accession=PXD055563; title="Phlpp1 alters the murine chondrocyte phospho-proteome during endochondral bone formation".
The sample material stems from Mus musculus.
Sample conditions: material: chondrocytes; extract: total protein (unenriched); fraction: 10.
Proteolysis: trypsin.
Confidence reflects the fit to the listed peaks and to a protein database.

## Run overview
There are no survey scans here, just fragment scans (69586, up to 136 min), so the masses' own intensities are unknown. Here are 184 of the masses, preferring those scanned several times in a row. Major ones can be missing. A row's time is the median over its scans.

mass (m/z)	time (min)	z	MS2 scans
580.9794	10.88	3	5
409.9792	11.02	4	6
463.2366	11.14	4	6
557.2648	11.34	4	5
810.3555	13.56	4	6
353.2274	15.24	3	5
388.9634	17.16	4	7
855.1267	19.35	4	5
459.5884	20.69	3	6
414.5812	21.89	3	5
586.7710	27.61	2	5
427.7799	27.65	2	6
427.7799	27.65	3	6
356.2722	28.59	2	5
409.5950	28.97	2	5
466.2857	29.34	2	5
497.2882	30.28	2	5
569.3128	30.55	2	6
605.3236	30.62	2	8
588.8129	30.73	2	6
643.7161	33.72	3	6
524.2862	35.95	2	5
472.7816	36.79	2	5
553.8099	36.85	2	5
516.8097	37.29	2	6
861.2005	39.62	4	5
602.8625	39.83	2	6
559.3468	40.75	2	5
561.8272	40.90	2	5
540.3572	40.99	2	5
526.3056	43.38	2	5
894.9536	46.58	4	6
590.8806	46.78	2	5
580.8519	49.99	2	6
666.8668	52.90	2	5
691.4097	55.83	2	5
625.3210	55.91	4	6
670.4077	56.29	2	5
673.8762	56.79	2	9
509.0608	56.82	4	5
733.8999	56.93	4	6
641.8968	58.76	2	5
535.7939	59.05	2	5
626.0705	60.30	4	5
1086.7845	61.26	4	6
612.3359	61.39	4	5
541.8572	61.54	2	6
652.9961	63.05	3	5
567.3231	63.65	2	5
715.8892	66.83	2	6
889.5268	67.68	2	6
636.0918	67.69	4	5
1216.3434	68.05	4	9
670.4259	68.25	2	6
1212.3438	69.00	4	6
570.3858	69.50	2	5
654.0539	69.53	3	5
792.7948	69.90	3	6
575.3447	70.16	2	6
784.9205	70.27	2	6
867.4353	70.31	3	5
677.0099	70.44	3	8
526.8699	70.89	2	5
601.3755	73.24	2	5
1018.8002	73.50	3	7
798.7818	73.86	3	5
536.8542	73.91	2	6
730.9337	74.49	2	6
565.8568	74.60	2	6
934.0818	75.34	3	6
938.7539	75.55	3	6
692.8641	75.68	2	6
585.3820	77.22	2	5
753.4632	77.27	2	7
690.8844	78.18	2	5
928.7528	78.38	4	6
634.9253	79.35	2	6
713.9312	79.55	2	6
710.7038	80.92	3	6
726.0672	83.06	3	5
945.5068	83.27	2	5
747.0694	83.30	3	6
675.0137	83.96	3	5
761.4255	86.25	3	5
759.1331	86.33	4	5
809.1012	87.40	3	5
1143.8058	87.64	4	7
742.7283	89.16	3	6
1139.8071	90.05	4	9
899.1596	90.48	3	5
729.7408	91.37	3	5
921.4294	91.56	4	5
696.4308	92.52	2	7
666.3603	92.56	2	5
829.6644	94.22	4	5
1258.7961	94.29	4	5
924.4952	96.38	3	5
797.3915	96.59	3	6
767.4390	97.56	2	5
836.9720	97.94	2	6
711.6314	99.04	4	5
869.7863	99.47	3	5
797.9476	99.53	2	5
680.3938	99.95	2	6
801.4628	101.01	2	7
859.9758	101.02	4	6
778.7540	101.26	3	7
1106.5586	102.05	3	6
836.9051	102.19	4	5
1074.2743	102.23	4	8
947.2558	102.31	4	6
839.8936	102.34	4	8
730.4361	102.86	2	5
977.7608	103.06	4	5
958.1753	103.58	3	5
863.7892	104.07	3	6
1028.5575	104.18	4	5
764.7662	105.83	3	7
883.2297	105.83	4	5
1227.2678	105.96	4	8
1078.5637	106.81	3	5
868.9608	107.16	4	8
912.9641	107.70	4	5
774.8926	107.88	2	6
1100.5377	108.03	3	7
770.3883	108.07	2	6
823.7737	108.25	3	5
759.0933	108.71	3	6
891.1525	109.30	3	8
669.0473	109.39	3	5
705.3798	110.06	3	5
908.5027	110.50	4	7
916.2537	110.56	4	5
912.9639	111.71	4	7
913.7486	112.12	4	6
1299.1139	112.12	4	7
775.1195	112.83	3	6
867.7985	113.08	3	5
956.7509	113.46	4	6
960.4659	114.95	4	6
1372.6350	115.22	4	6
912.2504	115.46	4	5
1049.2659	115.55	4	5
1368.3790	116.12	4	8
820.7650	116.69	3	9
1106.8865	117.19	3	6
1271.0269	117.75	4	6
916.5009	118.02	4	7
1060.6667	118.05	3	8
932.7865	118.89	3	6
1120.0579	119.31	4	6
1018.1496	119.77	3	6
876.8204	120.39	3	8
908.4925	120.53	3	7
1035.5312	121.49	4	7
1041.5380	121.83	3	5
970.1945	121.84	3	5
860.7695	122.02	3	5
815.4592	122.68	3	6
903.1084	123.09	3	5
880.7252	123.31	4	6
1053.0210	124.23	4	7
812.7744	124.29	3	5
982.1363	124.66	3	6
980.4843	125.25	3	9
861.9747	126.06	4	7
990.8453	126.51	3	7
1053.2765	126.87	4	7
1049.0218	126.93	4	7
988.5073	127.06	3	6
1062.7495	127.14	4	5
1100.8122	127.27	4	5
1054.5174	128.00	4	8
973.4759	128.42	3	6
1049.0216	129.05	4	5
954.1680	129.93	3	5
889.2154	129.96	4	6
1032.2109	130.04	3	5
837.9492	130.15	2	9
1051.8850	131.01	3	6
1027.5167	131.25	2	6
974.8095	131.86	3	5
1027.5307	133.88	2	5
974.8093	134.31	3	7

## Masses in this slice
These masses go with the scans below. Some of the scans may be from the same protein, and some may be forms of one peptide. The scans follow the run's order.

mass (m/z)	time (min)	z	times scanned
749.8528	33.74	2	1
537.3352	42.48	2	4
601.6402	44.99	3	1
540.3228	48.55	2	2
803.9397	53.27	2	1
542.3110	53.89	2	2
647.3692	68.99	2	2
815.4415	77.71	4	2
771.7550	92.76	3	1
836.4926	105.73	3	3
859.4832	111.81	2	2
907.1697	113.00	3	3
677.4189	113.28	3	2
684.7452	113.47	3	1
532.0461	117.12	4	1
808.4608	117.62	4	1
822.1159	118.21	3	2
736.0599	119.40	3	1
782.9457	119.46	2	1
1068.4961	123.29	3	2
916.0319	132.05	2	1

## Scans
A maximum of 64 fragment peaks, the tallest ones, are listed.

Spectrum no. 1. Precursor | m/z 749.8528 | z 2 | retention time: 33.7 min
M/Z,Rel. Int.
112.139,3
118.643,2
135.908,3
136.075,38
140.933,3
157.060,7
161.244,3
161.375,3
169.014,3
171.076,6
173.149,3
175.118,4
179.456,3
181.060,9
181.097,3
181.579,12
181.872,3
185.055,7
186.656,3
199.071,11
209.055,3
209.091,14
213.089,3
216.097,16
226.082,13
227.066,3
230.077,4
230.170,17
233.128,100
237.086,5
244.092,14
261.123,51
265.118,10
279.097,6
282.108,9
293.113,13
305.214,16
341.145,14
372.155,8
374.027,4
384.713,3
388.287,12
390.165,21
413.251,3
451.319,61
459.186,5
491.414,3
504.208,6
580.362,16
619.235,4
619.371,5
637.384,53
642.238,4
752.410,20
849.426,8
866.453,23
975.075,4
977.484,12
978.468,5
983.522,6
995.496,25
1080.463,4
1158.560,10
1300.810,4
Match: NEPYENDGEK(tmtpro)
Probability: 0.99
Runners-up: nothing close
Protein: Phosphatidylinositol transfer protein beta isoform (Pitpnb, P53811)
Explained peaks:
m/z 233.128: int. PY-CO
m/z 451.319: y_1
m/z 637.384: y_3
m/z 261.123: int. PY
m/z 136.075: immonium Y
m/z 995.496: y_6
m/z 866.453: y_5
m/z 390.165: int. EPY
m/z 752.410: y_4
m/z 305.214: whole tag
m/z 216.097: a_2
m/z 580.362: y_2
m/z 244.092: b_2
m/z 341.145: b_3
m/z 226.082: b_2-H2O
m/z 293.113: int. YE
m/z 977.484: y_6-H2O
m/z 265.118: int. YE-CO
m/z 1158.560: y_7
m/z 372.155: int. EPY-H2O
m/z 849.426: y_5-NH3
m/z 504.208: b_4
m/z 619.371: y_3-H2O
m/z 978.468: y_6-NH3
m/z 619.235: int. PYEND
m/z 230.077: int. ND
m/z 227.066: b_2-NH3

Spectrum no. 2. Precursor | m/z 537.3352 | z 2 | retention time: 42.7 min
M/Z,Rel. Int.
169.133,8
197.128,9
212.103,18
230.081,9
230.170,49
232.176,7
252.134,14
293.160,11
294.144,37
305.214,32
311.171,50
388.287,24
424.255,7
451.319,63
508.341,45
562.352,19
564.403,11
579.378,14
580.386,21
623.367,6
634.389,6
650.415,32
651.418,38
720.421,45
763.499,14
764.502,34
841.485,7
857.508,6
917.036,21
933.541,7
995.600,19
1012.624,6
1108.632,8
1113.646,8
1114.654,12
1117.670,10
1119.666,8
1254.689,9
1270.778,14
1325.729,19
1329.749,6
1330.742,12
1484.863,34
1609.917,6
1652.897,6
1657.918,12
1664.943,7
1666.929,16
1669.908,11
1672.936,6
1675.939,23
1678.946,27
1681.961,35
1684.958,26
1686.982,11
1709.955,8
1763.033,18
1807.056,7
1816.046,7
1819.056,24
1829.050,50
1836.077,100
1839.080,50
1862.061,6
Match: no confident match

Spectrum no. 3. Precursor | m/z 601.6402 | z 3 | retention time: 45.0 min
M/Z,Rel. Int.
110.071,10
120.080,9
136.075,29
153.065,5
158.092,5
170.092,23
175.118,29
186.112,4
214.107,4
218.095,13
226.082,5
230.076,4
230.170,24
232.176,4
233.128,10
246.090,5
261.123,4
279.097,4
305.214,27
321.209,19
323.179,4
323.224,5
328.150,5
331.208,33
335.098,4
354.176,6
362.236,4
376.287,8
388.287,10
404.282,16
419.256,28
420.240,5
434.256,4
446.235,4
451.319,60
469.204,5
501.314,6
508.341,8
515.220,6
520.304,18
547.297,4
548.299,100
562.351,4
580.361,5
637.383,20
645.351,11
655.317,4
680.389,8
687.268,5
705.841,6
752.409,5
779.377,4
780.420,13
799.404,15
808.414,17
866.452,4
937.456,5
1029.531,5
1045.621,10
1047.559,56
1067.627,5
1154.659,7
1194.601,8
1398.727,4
Against scan 1, this peptide measures about 304.21 Da heavier. Recurring here: scan 1's y_1, y_2, y_3, y_4 and y_5. Moved by the same mass: that scan's b_2 to 548.299, b_3 to 645.351, b_4 to 808.414.
Match: (tmtpro)-NEPYENDGEK(tmtpro)
Probability: 0.99
Runners-up: nothing close
Protein: Phosphatidylinositol transfer protein beta isoform (Pitpnb, P53811)
Explained peaks:
m/z 548.299: b_2
m/z 451.319: y_1
m/z 136.075: immonium Y
m/z 419.256: b_1
m/z 305.214: whole tag
m/z 637.383: y_3
m/z 520.304: a_2
m/z 808.414: b_4
m/z 780.420: a_4
m/z 645.351: b_3
m/z 580.361: y_2
m/z 752.409: y_4
m/z 937.456: b_5
m/z 562.351: y_2-H2O
m/z 866.452: y_5

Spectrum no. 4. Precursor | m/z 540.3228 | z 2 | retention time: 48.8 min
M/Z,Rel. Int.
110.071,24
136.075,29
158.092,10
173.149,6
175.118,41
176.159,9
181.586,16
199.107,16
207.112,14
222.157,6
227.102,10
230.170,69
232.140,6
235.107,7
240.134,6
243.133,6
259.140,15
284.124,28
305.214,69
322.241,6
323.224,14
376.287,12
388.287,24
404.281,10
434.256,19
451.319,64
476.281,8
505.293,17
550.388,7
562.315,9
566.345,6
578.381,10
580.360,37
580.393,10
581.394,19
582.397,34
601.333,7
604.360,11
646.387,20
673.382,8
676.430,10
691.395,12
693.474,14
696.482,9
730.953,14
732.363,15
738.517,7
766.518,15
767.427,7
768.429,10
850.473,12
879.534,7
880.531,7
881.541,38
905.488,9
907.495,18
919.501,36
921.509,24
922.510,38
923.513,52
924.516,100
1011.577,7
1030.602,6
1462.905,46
Match: (tmtpro)-EAVSLTR
Probability: 0.90
Runners-up: nothing close
Protein: MKIAA4127 protein (Bltp3a, Q570Z6)
Explained peaks:
m/z 305.214: whole tag
m/z 175.118: y_1
m/z 646.387: y_6
m/z 434.256: b_1
m/z 505.293: b_2
m/z 259.140: y_2-NH3
m/z 691.395: b_4
m/z 604.360: b_3
m/z 158.092: y_1-NH3
m/z 673.382: b_4-H2O
m/z 476.281: y_4

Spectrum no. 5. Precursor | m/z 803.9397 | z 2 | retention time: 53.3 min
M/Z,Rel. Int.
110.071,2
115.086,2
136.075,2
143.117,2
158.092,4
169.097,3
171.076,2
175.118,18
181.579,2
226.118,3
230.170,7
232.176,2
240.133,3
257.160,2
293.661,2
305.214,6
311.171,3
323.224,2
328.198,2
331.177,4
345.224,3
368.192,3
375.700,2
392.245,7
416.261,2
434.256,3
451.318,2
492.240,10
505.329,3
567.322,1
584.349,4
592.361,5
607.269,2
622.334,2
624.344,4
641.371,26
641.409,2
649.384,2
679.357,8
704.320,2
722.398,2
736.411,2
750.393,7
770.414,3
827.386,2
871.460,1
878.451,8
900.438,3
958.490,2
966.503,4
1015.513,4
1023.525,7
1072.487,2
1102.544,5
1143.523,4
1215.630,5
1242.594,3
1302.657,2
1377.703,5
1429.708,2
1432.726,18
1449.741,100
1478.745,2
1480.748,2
Match: (tmtpro)-SLSGSTEGPAAAVR
Probability: 0.99
Runners-up: nothing close
Protein: MKIAA4127 protein (Bltp3a, Q570Z6)
Explained peaks:
m/z 641.371: y_7
m/z 175.118: y_1
m/z 392.245: b_1
m/z 1023.525: b_8
m/z 305.214: whole tag
m/z 1215.630: y_13
m/z 1102.544: y_12
m/z 592.361: b_3
m/z 966.503: b_7
m/z 624.344: y_7-NH3
m/z 584.349: y_6
m/z 1015.513: y_11
m/z 158.092: y_1-NH3
m/z 311.171: int. PAAA
m/z 226.118: int. GPA
m/z 240.133: int. PAA
m/z 345.224: y_3
m/z 770.414: y_8
m/z 505.329: b_2
m/z 736.411: b_5
m/z 328.198: y_3-NH3
m/z 257.160: y_2-NH3
m/z 416.261: y_4
m/z 958.490: y_10
m/z 649.384: b_4
m/z 871.460: y_9
m/z 567.322: y_6-NH3

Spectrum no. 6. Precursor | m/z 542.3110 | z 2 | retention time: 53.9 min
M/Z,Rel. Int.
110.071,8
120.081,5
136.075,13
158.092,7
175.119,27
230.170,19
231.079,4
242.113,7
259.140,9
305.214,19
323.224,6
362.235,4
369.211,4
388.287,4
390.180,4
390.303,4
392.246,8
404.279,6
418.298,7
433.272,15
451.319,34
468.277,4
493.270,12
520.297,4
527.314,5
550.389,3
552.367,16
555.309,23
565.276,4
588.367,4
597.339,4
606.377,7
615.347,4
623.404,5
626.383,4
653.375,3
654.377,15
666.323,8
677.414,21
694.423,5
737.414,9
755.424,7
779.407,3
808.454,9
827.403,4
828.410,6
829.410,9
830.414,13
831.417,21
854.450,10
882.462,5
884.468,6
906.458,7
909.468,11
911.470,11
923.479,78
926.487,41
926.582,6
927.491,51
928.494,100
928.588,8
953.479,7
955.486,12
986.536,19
Match: (tmtpro)-LTSAMTR
Probability: 0.90
Runners-up: nothing close
Protein: Rho guanine nucleotide exchange factor 1 (Arhgef1, Q61210)
Explained peaks:
m/z 175.119: y_1
m/z 677.414: b_4
m/z 305.214: whole tag
m/z 808.454: b_5
m/z 259.140: y_2-NH3
m/z 666.323: y_6
m/z 606.377: b_3
m/z 418.298: b_1
m/z 158.092: y_1-NH3
m/z 390.180: y_3-NH3
m/z 588.367: b_3-H2O
m/z 565.276: y_5
m/z 390.303: a_1

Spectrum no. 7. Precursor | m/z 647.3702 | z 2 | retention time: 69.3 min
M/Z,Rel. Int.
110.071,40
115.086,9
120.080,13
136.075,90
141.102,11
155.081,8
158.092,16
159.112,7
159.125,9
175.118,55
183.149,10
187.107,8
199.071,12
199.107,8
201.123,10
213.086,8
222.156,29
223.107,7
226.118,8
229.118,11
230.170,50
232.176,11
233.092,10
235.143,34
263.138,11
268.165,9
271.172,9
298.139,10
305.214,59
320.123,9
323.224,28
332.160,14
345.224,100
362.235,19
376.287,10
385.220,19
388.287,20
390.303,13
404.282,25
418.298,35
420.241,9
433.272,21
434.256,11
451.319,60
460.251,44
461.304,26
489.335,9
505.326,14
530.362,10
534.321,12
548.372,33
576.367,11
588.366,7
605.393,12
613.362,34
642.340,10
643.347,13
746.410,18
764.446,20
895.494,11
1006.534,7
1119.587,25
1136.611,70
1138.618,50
Match: (tmtpro)-VTTLDN(deam)GLR
Probability: 0.99
Runners-up: nothing close
Protein: Mitochondrial-processing peptidase subunit alpha (Pmpca, Q9DC61)
Explained peaks:
m/z 345.224: y_3
m/z 305.214: whole tag
m/z 175.118: y_1
m/z 460.251: y_4
m/z 404.282: b_1
m/z 158.092: y_1-NH3
m/z 505.326: b_2
m/z 376.287: a_1
m/z 1006.534: b_7
m/z 588.366: b_3-H2O

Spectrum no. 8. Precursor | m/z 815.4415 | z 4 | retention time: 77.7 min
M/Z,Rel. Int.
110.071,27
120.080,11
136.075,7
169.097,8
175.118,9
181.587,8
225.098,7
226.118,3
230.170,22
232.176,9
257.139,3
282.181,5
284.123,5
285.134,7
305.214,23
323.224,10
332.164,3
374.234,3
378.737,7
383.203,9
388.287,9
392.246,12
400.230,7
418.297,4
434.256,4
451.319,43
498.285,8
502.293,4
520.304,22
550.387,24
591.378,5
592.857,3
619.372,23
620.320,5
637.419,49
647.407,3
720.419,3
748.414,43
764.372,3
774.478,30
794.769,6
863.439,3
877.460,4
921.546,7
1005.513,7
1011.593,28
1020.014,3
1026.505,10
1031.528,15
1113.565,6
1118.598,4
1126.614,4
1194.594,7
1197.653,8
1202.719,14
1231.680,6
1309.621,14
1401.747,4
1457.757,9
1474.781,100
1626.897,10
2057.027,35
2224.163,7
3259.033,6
Match: (tmtpro)-SQVEPADYK(tmtpro)ADEDPALFHSVK(tmtpro)
Probability: 0.99
Runners-up: nothing close
Protein: Phosphatidylinositol transfer protein beta isoform (Pitpnb, P53811)
Explained peaks:
m/z 637.419: y_3
m/z 748.414: b_4
m/z 451.319: y_1
m/z 2057.027: b_13
m/z 774.478: y_4
m/z 110.071: immonium H
m/z 550.387: y_2
m/z 305.214: whole tag
m/z 619.372: b_3
m/z 520.304: b_2
m/z 1031.528: b_7
m/z 1202.719: y_8
m/z 392.246: b_1
m/z 120.080: immonium F
m/z 1626.897: b_9
m/z 169.097: int. PA
m/z 1194.594: b_8
m/z 285.134: int. FH
m/z 378.737: y_4-H2O++
m/z 136.075: immonium Y
m/z 921.546: y_5
m/z 225.098: int. HS
m/z 282.181: int. PAL
m/z 284.123: int. PAD
m/z 591.378: a_3
m/z 502.293: b_2-H2O
m/z 1020.014: b_13-H2O++
m/z 720.419: a_4
m/z 592.857: y_8-H2O++
m/z 257.139: int. FH-CO

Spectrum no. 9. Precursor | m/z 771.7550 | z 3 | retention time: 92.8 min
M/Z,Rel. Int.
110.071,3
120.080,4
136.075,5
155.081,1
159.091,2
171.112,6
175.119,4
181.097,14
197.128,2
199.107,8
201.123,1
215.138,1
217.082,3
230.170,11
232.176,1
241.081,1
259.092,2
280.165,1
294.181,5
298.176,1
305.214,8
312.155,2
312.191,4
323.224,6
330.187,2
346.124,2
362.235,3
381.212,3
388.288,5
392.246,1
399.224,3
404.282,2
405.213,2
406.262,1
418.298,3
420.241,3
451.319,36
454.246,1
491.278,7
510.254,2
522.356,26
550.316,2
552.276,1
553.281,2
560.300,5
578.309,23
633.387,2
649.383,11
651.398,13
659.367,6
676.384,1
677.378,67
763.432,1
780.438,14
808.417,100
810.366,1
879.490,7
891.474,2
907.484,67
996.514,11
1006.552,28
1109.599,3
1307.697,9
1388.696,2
Match: (tmtpro)-GESVMVVPTLSEEEAK(tmtpro)
Probability: 0.99
Runners-up: nothing close
Protein: Peroxiredoxin-6 (Prdx6, O08709)
Explained peaks:
m/z 808.417: b_5
m/z 677.378: b_4
m/z 907.484: b_6
m/z 451.319: y_1
m/z 1006.552: b_7
m/z 522.356: y_2
m/z 578.309: b_3
m/z 181.097: int. PT-H2O
m/z 780.438: y_4
m/z 651.398: y_3
m/z 649.383: a_4
m/z 996.514: y_6
m/z 1307.697: y_9
m/z 305.214: whole tag
m/z 199.107: int. PT
m/z 491.278: b_2
m/z 879.490: a_6
m/z 171.112: int. PT-CO
m/z 659.367: b_4-H2O
m/z 294.181: int. PTL-H2O
m/z 560.300: b_3-H2O
m/z 312.191: int. PTL
m/z 1109.599: y_7
m/z 362.235: b_1
m/z 399.224: int. PTLS
m/z 217.082: int. ES
m/z 891.474: y_5-H2O
m/z 197.128: int. VP
m/z 633.387: y_3-H2O
m/z 550.316: a_3
m/z 259.092: int. EE
m/z 346.124: int. SEE
m/z 330.187: int. VMV
m/z 241.081: int. EE-H2O
m/z 215.138: int. TL
m/z 201.123: int. LS
m/z 280.165: int. VPT-H2O
m/z 298.176: int. VPT

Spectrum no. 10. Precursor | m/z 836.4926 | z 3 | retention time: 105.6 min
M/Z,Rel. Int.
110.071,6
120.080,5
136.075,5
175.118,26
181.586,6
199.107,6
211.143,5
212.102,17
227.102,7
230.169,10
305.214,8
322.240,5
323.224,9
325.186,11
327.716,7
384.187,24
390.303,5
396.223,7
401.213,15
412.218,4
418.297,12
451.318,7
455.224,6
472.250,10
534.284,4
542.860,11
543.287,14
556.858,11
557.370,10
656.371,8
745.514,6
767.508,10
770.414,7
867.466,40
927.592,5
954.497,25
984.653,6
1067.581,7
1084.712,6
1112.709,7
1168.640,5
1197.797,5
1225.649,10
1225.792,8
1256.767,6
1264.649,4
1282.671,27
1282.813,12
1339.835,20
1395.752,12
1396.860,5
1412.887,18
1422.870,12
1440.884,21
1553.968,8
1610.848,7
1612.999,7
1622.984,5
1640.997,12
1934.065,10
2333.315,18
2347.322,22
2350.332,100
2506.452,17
Match: (tmtpro)-LRPLLSQLGGTLSPNLAAPER
Probability: 0.99
Runners-up: nothing close
Protein: Rho guanine nucleotide exchange factor 1 (Arhgef1, Q61210)
Explained peaks:
m/z 867.466: y_8
m/z 1282.671: y_13
m/z 175.118: y_1
m/z 954.497: y_9
m/z 384.187: y_3-NH3
m/z 1440.884: b_11
m/z 1339.835: b_10
m/z 1412.887: a_11
m/z 212.102: int. PN
m/z 401.213: y_3
m/z 543.287: y_5
m/z 1282.813: b_9
m/z 418.297: b_1
m/z 1640.997: b_13
m/z 1395.752: y_14
m/z 1422.870: b_11-H2O
m/z 556.858: b_7++
m/z 325.186: int. PNL
m/z 1225.649: y_12
m/z 767.508: b_4-NH3
m/z 557.370: b_2-NH3
m/z 1934.065: y_19
m/z 472.250: y_4
m/z 305.214: whole tag
m/z 656.371: y_6
m/z 1225.792: b_8
m/z 1553.968: b_12
m/z 1067.581: y_10
m/z 227.102: int. PE
m/z 770.414: y_7
m/z 396.223: int. PNLA
m/z 1612.999: a_13
m/z 1610.848: y_16
m/z 1112.709: b_7
m/z 327.716: b_3-NH3++
m/z 984.653: b_6
m/z 455.224: y_4-NH3
m/z 1084.712: a_7
m/z 199.107: int. PE-CO
m/z 390.303: a_1
m/z 1197.797: a_8
m/z 1622.984: b_13-H2O
m/z 211.143: int. PL
m/z 412.218: int. LSPN
m/z 1264.649: y_13-H2O

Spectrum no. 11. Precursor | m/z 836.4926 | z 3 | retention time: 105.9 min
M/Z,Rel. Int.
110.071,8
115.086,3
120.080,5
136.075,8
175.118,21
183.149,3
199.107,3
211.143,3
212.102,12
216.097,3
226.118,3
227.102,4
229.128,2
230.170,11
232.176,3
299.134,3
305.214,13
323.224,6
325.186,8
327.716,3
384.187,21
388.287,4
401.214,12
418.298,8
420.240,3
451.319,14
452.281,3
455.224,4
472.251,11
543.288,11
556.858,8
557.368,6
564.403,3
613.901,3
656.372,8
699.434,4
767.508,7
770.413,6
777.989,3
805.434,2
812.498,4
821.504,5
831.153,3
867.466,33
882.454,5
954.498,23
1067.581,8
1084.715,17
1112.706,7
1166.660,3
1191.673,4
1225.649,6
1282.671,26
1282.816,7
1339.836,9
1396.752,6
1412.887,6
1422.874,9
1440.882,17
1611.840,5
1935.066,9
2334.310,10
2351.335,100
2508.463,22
The same precursor as scan 10 and at about the same time. Recurring here: that scan's y_5, y_6, y_7, y_8, y_9, y_10, y_12 and y_13.
Match: (tmtpro)-LRPLLSQLGGTLSPNLAAPER
Probability: 0.99
Runners-up: nothing close
Protein: Rho guanine nucleotide exchange factor 1 (Arhgef1, Q61210)
Explained peaks:
m/z 867.466: y_8
m/z 1282.671: y_13
m/z 954.498: y_9
m/z 384.187: y_3-NH3
m/z 175.118: y_1
m/z 1084.715: a_7
m/z 1440.882: b_11
m/z 305.214: whole tag
m/z 212.102: int. PN
m/z 401.214: y_3
m/z 543.288: y_5
m/z 472.251: y_4
m/z 1422.874: b_11-H2O
m/z 1339.836: b_10
m/z 1067.581: y_10
m/z 656.372: y_6
m/z 556.858: b_7++
m/z 418.298: b_1
m/z 325.186: int. PNL
m/z 767.508: b_4-NH3
m/z 1282.816: b_9
m/z 1112.706: b_7
m/z 1225.649: y_12
m/z 557.368: b_2-NH3
m/z 770.413: y_7
m/z 1412.887: a_11
m/z 455.224: y_4-NH3
m/z 227.102: int. PE
m/z 211.143: int. PL
m/z 216.097: int. SQ
m/z 199.107: int. PE-CO
m/z 183.149: int. PL-CO
m/z 299.134: int. SPN
m/z 327.716: b_3-NH3++

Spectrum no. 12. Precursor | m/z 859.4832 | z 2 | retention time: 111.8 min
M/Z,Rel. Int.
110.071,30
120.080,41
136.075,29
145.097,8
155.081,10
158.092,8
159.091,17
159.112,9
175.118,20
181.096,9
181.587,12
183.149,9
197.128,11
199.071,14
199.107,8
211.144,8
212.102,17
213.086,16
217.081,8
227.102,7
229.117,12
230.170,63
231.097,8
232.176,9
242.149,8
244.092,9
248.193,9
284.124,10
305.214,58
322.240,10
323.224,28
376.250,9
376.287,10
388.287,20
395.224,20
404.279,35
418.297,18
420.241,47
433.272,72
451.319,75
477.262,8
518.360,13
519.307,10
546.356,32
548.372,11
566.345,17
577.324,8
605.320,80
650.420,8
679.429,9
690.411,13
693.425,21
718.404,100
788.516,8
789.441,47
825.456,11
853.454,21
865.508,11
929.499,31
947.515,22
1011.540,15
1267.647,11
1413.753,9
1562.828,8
Match: (tmtpro)-QLFC(cam)WIDK(tmtpro)
Probability: 0.50
Runners-up: (tmtpro)-QLFC(cam)WLDK(tmtpro) - 0.50
Protein: Phosphatidylinositol transfer protein beta isoform (Pitpnb, P53811) (or a close relative)
Explained peaks for the first candidate:
m/z 451.319: y_1
m/z 433.272: b_1
m/z 305.214: whole tag
m/z 120.080: immonium F
m/z 546.356: b_2
m/z 693.425: b_3
m/z 853.454: b_4
m/z 159.091: immonium W
m/z 566.345: y_2
m/z 518.360: a_2
m/z 865.508: y_4
m/z 825.456: a_4
m/z 1267.647: b_7
m/z 679.429: y_3

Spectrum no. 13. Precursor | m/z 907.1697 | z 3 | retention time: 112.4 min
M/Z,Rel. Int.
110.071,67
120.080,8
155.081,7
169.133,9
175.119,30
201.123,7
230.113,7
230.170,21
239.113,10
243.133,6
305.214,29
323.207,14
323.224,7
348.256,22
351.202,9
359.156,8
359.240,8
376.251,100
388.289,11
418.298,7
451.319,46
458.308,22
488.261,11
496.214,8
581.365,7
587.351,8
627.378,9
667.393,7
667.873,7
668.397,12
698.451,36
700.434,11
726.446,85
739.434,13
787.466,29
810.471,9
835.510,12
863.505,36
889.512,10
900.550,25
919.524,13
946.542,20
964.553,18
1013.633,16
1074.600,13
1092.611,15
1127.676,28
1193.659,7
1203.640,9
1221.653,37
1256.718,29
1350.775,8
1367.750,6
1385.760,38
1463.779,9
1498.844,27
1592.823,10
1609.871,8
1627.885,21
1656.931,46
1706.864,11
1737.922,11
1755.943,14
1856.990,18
Match: (tmtpro)-APGPVHTQEIEENLLSLEVAIR
Probability: 0.99
Runners-up: nothing close
Protein: Rho guanine nucleotide exchange factor 1 (Arhgef1, Q61210)
Explained peaks:
m/z 376.251: b_1
m/z 726.446: b_5
m/z 110.071: immonium H
m/z 1385.760: y_12
m/z 1221.653: b_9
m/z 863.505: b_6
m/z 698.451: a_5
m/z 175.119: y_1
m/z 305.214: whole tag
m/z 1256.718: y_11
m/z 787.466: y_7
m/z 1127.676: y_10
m/z 1498.844: y_13
m/z 900.550: y_8
m/z 458.308: y_4
m/z 348.256: a_1
m/z 1627.885: y_14
m/z 946.542: b_7-H2O
m/z 964.553: b_7
m/z 1856.990: y_16
m/z 1013.633: y_9
m/z 1092.611: b_8
m/z 1755.943: y_15
m/z 1074.600: b_8-H2O
m/z 835.510: a_6
m/z 488.261: int. PGPVH
m/z 1737.922: y_15-H2O
m/z 1706.864: b_13
m/z 700.434: y_6
m/z 1592.823: b_12
m/z 239.113: int. HT
m/z 1203.640: b_9-H2O
m/z 351.202: int. PGPV
m/z 1463.779: b_11
m/z 627.378: b_4
m/z 359.240: y_3
m/z 359.156: int. TQE
m/z 1609.871: y_14-H2O
m/z 496.214: int. HTQE
m/z 587.351: y_5
m/z 1193.659: a_9
m/z 667.873: b_10++
m/z 230.113: int. TQ
m/z 201.123: int. LS
m/z 155.081: int. PG
m/z 243.133: int. EI
m/z 1367.750: y_12-H2O

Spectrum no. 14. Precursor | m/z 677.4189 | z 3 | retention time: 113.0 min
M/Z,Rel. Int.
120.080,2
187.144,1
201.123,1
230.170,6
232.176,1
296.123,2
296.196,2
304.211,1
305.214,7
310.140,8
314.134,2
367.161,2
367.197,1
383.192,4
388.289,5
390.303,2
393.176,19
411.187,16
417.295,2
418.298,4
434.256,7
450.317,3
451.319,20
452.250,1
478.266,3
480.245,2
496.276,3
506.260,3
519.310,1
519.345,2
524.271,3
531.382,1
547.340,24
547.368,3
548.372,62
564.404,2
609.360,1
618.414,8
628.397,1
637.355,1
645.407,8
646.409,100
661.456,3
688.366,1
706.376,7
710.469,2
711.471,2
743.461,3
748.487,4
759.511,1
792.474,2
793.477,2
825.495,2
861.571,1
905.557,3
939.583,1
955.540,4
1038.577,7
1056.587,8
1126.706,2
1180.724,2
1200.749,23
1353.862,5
Match: (tmtpro)-ELVPPDTLLSLPK(tmtpro)
Probability: 0.99
Runners-up: nothing close
Protein: Rho guanine nucleotide exchange factor 1 (Arhgef1, Q61210)
Explained peaks:
m/z 646.409: b_3
m/z 548.372: y_2
m/z 547.340: b_2
m/z 451.319: y_1
m/z 411.187: int. PPDT
m/z 1056.587: b_7
m/z 310.140: int. PPD
m/z 618.414: a_3
m/z 434.256: b_1
m/z 1038.577: b_7-H2O
m/z 305.214: whole tag
m/z 748.487: y_4
m/z 955.540: b_6
m/z 743.461: b_4
m/z 524.271: int. PPDTL
m/z 661.456: y_3
m/z 314.134: int. PDT
m/z 296.123: int. PDT-H2O
m/z 519.345: a_2
m/z 637.355: int. PPDTLL
m/z 201.123: int. LS
m/z 628.397: b_3-H2O
m/z 861.571: y_5

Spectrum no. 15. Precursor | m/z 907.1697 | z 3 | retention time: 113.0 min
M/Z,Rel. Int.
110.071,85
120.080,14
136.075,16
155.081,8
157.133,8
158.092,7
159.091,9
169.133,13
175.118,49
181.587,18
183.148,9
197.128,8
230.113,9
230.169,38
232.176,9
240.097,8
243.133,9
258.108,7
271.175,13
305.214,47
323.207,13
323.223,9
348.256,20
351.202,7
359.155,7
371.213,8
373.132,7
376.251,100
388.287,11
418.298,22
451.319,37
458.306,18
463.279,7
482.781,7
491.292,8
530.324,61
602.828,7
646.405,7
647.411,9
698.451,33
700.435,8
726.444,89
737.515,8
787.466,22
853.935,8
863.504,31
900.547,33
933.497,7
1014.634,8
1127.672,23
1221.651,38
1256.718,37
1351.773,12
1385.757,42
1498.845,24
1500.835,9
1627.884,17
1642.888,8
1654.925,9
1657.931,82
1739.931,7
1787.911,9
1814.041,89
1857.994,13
Same precursor as scan 13. The peaks in common include scan 13's y_6, y_7, y_8, y_10, y_11, y_12, y_13 and y_14.
Match: (tmtpro)-APGPVHTQEIEENLLSLEVAIR
Probability: 0.99
Runners-up: nothing close
Protein: Rho guanine nucleotide exchange factor 1 (Arhgef1, Q61210)
Explained peaks:
m/z 376.251: b_1
m/z 726.444: b_5
m/z 110.071: immonium H
m/z 530.324: b_3
m/z 175.118: y_1
m/z 305.214: whole tag
m/z 1385.757: y_12
m/z 1221.651: b_9
m/z 1256.718: y_11
m/z 900.547: y_8
m/z 698.451: a_5
m/z 863.504: b_6
m/z 1498.845: y_13
m/z 1127.672: y_10
m/z 787.466: y_7
m/z 348.256: a_1
m/z 458.306: y_4
m/z 1627.884: y_14
m/z 271.175: y_2-NH3
m/z 169.133: int. PV-CO
m/z 230.113: int. TQ
m/z 243.133: int. EI
m/z 700.435: y_6
m/z 197.128: int. PV
m/z 853.935: b_13++
m/z 155.081: int. PG
m/z 240.097: int. QE-H2O
m/z 359.155: int. TQE
m/z 482.781: b_7++
m/z 158.092: y_1-NH3
m/z 258.108: int. QE
m/z 351.202: int. PGPV
m/z 373.132: int. EEN

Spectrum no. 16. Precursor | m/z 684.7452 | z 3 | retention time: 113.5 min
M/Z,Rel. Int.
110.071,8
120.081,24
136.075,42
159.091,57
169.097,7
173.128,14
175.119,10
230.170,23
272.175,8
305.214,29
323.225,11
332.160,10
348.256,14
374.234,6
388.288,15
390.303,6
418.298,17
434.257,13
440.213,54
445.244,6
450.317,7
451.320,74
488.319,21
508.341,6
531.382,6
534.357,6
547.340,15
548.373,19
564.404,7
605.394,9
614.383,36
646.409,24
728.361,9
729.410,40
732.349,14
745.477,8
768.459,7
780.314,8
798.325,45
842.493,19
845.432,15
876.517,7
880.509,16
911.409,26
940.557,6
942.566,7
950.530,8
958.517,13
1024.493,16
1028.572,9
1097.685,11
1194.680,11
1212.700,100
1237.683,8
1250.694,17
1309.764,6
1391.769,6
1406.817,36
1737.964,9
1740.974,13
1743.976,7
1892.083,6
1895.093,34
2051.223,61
Relative to scan 14, this peptide measures about 21.98 Da heavier. Recurring here: that scan's b_1, b_2, b_3, y_1 and y_2.
Match: (tmtpro)-ELVPPDTLLSLPK(tmtpro) plus a sodium ion in place of a proton (+21.982 Da), site not determined
Probability: 0.90
Runners-up: nothing close
Protein: Rho guanine nucleotide exchange factor 1 (Arhgef1, Q61210)
Explained peaks:
m/z 451.320: y_1
m/z 1406.817: y_10
m/z 305.214: whole tag
m/z 646.409: b_3
m/z 548.373: y_2
m/z 547.340: b_2
m/z 434.257: b_1
m/z 1309.764: y_9
m/z 1391.769: b_10

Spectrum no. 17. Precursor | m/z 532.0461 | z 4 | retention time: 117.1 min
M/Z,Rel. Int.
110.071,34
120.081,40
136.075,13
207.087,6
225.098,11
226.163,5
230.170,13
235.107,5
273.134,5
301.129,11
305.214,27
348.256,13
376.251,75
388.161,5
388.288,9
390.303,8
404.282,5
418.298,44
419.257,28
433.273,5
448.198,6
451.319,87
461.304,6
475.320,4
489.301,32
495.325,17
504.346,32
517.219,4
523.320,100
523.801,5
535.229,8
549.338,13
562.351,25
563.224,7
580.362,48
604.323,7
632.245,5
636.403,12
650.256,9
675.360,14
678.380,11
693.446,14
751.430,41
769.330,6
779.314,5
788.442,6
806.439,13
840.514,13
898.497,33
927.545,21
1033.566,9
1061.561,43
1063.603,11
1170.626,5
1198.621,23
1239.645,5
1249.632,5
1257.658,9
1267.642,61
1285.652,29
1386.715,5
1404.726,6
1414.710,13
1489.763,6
Match: (tmtpro)-AFLDFYHSFLEK(tmtpro)
Probability: 0.99
Runners-up: nothing close
Protein: Rho guanine nucleotide exchange factor 1 (Arhgef1, Q61210)
Explained peaks:
m/z 523.320: b_2
m/z 451.319: y_1
m/z 376.251: b_1
m/z 1267.642: b_8-H2O
m/z 580.362: y_2
m/z 1061.561: b_6
m/z 751.430: b_4
m/z 120.081: immonium F
m/z 110.071: immonium H
m/z 898.497: b_5
m/z 1285.652: b_8
m/z 305.214: whole tag
m/z 562.351: y_2-H2O
m/z 1198.621: b_7
m/z 927.545: y_5
m/z 495.325: a_2
m/z 693.446: y_3
m/z 1414.710: b_9-H2O
m/z 348.256: a_1
m/z 136.075: immonium Y
m/z 840.514: y_4
m/z 636.403: b_3
m/z 301.129: int. YH
m/z 225.098: int. HS
m/z 1033.566: a_6
m/z 1257.658: a_8
m/z 535.229: int. FYHS
m/z 563.224: int. DFYH
m/z 207.087: int. HS-H2O
m/z 448.198: int. FYH
m/z 1489.763: y_9
m/z 1170.626: a_7
m/z 523.801: y_6-H2O++
m/z 235.107: int. SF
m/z 226.163: y_1++
m/z 388.161: int. YHS
m/z 273.134: int. YH-CO

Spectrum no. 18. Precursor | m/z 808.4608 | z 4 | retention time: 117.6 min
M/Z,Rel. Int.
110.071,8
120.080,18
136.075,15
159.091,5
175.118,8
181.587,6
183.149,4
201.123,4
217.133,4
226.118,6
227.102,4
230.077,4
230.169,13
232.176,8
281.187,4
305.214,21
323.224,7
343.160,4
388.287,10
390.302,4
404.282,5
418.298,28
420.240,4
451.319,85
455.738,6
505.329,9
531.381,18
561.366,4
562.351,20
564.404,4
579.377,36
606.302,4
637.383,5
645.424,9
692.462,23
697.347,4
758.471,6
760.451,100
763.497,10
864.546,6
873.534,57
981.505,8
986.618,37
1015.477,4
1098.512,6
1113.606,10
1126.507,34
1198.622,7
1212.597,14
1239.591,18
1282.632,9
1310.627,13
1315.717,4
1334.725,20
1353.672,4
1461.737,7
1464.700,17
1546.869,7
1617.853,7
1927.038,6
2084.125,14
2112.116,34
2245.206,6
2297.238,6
Match: (tmtpro)-LLNDLLPFC(cam)RPGPEGQLAATALQK(tmtpro)
Probability: 0.99
Runners-up: nothing close
Protein: Rho guanine nucleotide exchange factor 1 (Arhgef1, Q61210)
Explained peaks:
m/z 760.451: b_4
m/z 451.319: y_1
m/z 873.534: b_5
m/z 986.618: b_6
m/z 579.377: y_2
m/z 2112.116: b_16
m/z 418.298: b_1
m/z 692.462: y_3
m/z 305.214: whole tag
m/z 562.351: y_2-NH3
m/z 531.381: b_2
m/z 120.080: immonium F
m/z 2084.125: a_16
m/z 763.497: y_4
m/z 645.424: b_3
m/z 1546.869: b_10
m/z 2245.206: y_18
m/z 1927.038: b_14
m/z 864.546: y_5
m/z 561.366: y_2-H2O
m/z 230.077: int. ND
m/z 343.160: int. LND
m/z 390.302: a_1
m/z 227.102: int. PE

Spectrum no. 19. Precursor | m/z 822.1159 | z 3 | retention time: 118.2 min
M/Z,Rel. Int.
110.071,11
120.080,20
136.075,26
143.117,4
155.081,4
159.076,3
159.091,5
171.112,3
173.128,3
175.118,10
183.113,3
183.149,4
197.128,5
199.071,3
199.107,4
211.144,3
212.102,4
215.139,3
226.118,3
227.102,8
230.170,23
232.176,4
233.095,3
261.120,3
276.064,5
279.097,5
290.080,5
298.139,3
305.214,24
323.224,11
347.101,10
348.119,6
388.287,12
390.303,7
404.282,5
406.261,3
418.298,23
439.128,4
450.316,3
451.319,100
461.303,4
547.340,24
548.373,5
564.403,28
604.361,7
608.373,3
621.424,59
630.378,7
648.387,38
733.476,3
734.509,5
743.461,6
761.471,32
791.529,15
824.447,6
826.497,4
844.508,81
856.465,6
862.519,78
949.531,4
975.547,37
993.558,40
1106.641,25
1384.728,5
Match: (tmtpro)-IETITMIYDC(cam)EGLGLK(tmtpro)
Probability: 0.99
Runners-up: nothing close
Protein: SEC14-like protein 2 (Sec14l2, Q99J08)
Explained peaks:
m/z 451.319: y_1
m/z 844.508: b_5-H2O
m/z 862.519: b_5
m/z 621.424: y_3
m/z 993.558: b_6
m/z 648.387: b_3
m/z 975.547: b_6-H2O
m/z 761.471: b_4
m/z 564.403: y_2
m/z 136.075: immonium Y
m/z 1106.641: b_7
m/z 547.340: b_2
m/z 305.214: whole tag
m/z 418.298: b_1
m/z 791.529: y_5
m/z 347.101: int. C(cam)EG
m/z 630.378: b_3-H2O
m/z 390.303: a_1
m/z 743.461: b_4-H2O
m/z 734.509: y_4
m/z 290.080: int. C(cam)E
m/z 279.097: int. YD
m/z 1384.728: b_9
m/z 197.128: int. TI-H2O
m/z 276.064: int. DC(cam)
m/z 143.117: int. GL-CO
m/z 439.128: int. YDC(cam)
m/z 171.112: int. GL
m/z 733.476: a_4
m/z 215.139: int. TI
m/z 233.095: int. TM

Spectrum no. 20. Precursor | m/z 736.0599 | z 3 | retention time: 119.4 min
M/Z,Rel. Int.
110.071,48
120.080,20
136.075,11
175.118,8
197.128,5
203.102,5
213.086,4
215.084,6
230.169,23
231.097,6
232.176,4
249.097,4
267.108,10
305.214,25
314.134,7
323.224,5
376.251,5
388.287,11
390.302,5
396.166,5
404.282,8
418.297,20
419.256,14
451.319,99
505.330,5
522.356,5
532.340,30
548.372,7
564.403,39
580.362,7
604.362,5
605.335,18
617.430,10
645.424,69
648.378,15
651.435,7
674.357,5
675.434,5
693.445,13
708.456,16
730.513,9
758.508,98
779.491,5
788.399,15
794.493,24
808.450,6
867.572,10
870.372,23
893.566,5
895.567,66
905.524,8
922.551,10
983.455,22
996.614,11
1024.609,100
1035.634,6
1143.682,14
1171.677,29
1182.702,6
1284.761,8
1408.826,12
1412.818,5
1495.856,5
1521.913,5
Match: (tmtpro)-NWC(triox)NLITETAGSLK(tmtpro)
Probability: 0.90
Runners-up: nothing close
Protein: Rho guanine nucleotide exchange factor 1 (Arhgef1, Q61210)
Explained peaks:
m/z 451.319: y_1
m/z 564.403: y_2
m/z 305.214: whole tag
m/z 870.372: b_4
m/z 983.455: b_5
m/z 605.335: b_2
m/z 708.456: y_4
m/z 419.256: b_1
m/z 651.435: y_3
m/z 779.491: y_5

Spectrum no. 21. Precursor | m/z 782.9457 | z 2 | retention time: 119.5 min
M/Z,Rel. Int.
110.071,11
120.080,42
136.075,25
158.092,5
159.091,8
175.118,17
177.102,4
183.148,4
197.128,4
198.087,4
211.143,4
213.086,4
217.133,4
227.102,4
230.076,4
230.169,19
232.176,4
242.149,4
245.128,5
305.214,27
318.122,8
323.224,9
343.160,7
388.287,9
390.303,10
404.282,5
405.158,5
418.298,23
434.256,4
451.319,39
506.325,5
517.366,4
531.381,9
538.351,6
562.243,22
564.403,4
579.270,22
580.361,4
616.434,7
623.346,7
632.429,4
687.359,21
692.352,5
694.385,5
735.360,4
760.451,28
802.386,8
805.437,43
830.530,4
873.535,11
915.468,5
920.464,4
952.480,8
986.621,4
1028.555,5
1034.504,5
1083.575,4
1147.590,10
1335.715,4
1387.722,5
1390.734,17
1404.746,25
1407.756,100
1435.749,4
Against scan 18, this peptide measures about 1665.94 Da lighter. The peaks in common include scan 18's b_1, b_2, b_4, b_5 and b_6. Moved by the same mass: scan 18's y_18 to 579.270 (y_4 here).
Match: (tmtpro)-LLNDLLPFC(cam)R
Probability: 0.99
Runners-up: nothing close
Protein: Rho guanine nucleotide exchange factor 1 (Arhgef1, Q61210)
Explained peaks:
m/z 805.437: y_6
m/z 120.080: immonium F
m/z 760.451: b_4
m/z 305.214: whole tag
m/z 418.298: b_1
m/z 579.270: y_4
m/z 562.243: y_4-NH3
m/z 175.118: y_1
m/z 873.535: b_5
m/z 1147.590: y_9
m/z 390.303: a_1
m/z 531.381: b_2
m/z 318.122: y_2-NH3
m/z 343.160: int. LND
m/z 692.352: y_5
m/z 158.092: y_1-NH3
m/z 1034.504: y_8
m/z 405.158: int. PFC(cam)
m/z 986.621: b_6
m/z 920.464: y_7

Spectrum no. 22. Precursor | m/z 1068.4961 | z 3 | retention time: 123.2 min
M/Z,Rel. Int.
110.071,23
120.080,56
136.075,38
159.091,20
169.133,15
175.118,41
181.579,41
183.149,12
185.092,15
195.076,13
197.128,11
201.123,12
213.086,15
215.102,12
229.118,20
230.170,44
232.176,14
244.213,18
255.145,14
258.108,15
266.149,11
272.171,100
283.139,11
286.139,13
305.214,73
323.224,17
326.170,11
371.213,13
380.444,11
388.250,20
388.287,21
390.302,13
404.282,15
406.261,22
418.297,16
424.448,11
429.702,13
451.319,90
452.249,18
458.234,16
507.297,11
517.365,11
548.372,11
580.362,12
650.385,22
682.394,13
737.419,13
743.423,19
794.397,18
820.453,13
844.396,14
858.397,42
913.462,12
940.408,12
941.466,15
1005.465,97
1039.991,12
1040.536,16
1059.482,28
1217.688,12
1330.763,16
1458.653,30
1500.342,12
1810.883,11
Match: no confident match

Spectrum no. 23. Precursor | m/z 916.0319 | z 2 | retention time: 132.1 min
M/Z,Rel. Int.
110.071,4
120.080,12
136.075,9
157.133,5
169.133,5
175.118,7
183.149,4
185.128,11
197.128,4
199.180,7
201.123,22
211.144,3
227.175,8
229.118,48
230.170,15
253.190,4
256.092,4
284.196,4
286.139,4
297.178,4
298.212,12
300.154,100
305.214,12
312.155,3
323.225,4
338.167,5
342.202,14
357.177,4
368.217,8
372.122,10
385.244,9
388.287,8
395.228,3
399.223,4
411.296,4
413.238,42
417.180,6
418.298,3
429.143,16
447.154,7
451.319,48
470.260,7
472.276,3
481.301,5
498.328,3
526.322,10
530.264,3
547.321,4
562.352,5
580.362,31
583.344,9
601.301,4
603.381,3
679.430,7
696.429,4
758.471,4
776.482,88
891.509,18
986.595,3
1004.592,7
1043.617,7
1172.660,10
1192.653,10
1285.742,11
Match: DLAILLGMLDPVEK(tmtpro)
Probability: 0.99
Runners-up: nothing close
Protein: Peroxiredoxin-6 (Prdx6, O08709)
Explained peaks:
m/z 300.154: b_3
m/z 776.482: y_4
m/z 451.319: y_1
m/z 229.118: b_2
m/z 413.238: b_4
m/z 580.362: y_2
m/z 201.123: a_2
m/z 891.509: y_5
m/z 305.214: whole tag
m/z 298.212: int. LAI
m/z 185.128: int. LA
m/z 1192.653: y_8
m/z 526.322: b_5
m/z 385.244: a_4
m/z 227.175: int. IL
m/z 1004.592: y_6
m/z 199.180: int. IL-CO
m/z 679.430: y_3
m/z 417.180: int. GMLD
m/z 157.133: int. LA-CO
m/z 562.352: y_2-H2O
m/z 169.133: int. PV-CO
m/z 696.429: b_7
m/z 411.296: int. LAIL
m/z 197.128: int. PV
m/z 758.471: y_4-H2O
m/z 284.196: int. LLG
m/z 312.155: int. DPV
m/z 498.328: a_5
m/z 395.228: b_4-H2O

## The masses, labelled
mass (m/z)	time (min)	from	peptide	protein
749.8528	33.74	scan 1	NEPYENDGEK(tmtpro)	Pitpnb
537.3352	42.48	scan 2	no label	-
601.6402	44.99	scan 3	(tmtpro)-NEPYENDGEK(tmtpro)	Pitpnb
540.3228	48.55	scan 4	(tmtpro)-EAVSLTR	Bltp3a
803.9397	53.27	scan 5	(tmtpro)-SLSGSTEGPAAAVR	Bltp3a
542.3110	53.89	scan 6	(tmtpro)-LTSAMTR	Arhgef1
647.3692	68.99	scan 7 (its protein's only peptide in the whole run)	(tmtpro)-VTTLDN(deam)GLR	Pmpca (rests on one peptide)
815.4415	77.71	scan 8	(tmtpro)-SQVEPADYK(tmtpro)ADEDPALFHSVK(tmtpro)	Pitpnb
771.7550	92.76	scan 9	(tmtpro)-GESVMVVPTLSEEEAK(tmtpro)	Prdx6
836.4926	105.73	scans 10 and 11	(tmtpro)-LRPLLSQLGGTLSPNLAAPER	Arhgef1
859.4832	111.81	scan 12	(tmtpro)-QLFC(cam)WIDK(tmtpro) (I or L uncertain)	Pitpnb (or a close relative)
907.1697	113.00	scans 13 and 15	(tmtpro)-APGPVHTQEIEENLLSLEVAIR	Arhgef1
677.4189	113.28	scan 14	(tmtpro)-ELVPPDTLLSLPK(tmtpro)	Arhgef1
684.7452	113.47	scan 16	(tmtpro)-ELVPPDTLLSLPK(tmtpro) + a sodium ion in place of a proton (+21.982 Da) (site open)	Arhgef1
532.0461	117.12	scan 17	(tmtpro)-AFLDFYHSFLEK(tmtpro)	Arhgef1
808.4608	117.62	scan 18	(tmtpro)-LLNDLLPFC(cam)RPGPEGQLAATALQK(tmtpro)	Arhgef1
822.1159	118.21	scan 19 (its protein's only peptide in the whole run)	(tmtpro)-IETITMIYDC(cam)EGLGLK(tmtpro)	Sec14l2 (rests on one peptide)
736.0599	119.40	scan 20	(tmtpro)-NWC(triox)NLITETAGSLK(tmtpro)	Arhgef1
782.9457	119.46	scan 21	(tmtpro)-LLNDLLPFC(cam)R	Arhgef1
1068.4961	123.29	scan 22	no label	-
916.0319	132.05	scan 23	DLAILLGMLDPVEK(tmtpro)	Prdx6

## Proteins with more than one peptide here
- Scans 1, 3, 8 and 12: 3 peptides of Phosphatidylinositol transfer protein beta isoform (Pitpnb, P53811). These scans cover residues 45-54, 147-167 and 227-234 of its 271 residues. 1 of the peptides could also come from a close relative.
- Scans 4 and 5: 2 peptides of MKIAA4127 protein (Bltp3a, Q570Z6). These scans cover residues 855-868 and 1115-1121 of its 1510 residues.
- Scans 6, 10, 11, 13, 14, 15, 16, 17, 18, 20 and 21: 8 peptides of Rho guanine nucleotide exchange factor 1 (Arhgef1, Q61210). These scans cover residues 93-104, 399-411, 709-715, 749-762, 806-829, 860-881 and 893-913 of its 920 residues.
- Scans 9 and 23: 2 peptides of Peroxiredoxin-6 (Prdx6, O08709). These scans cover residues 109-122 and 184-199 of its 224 residues.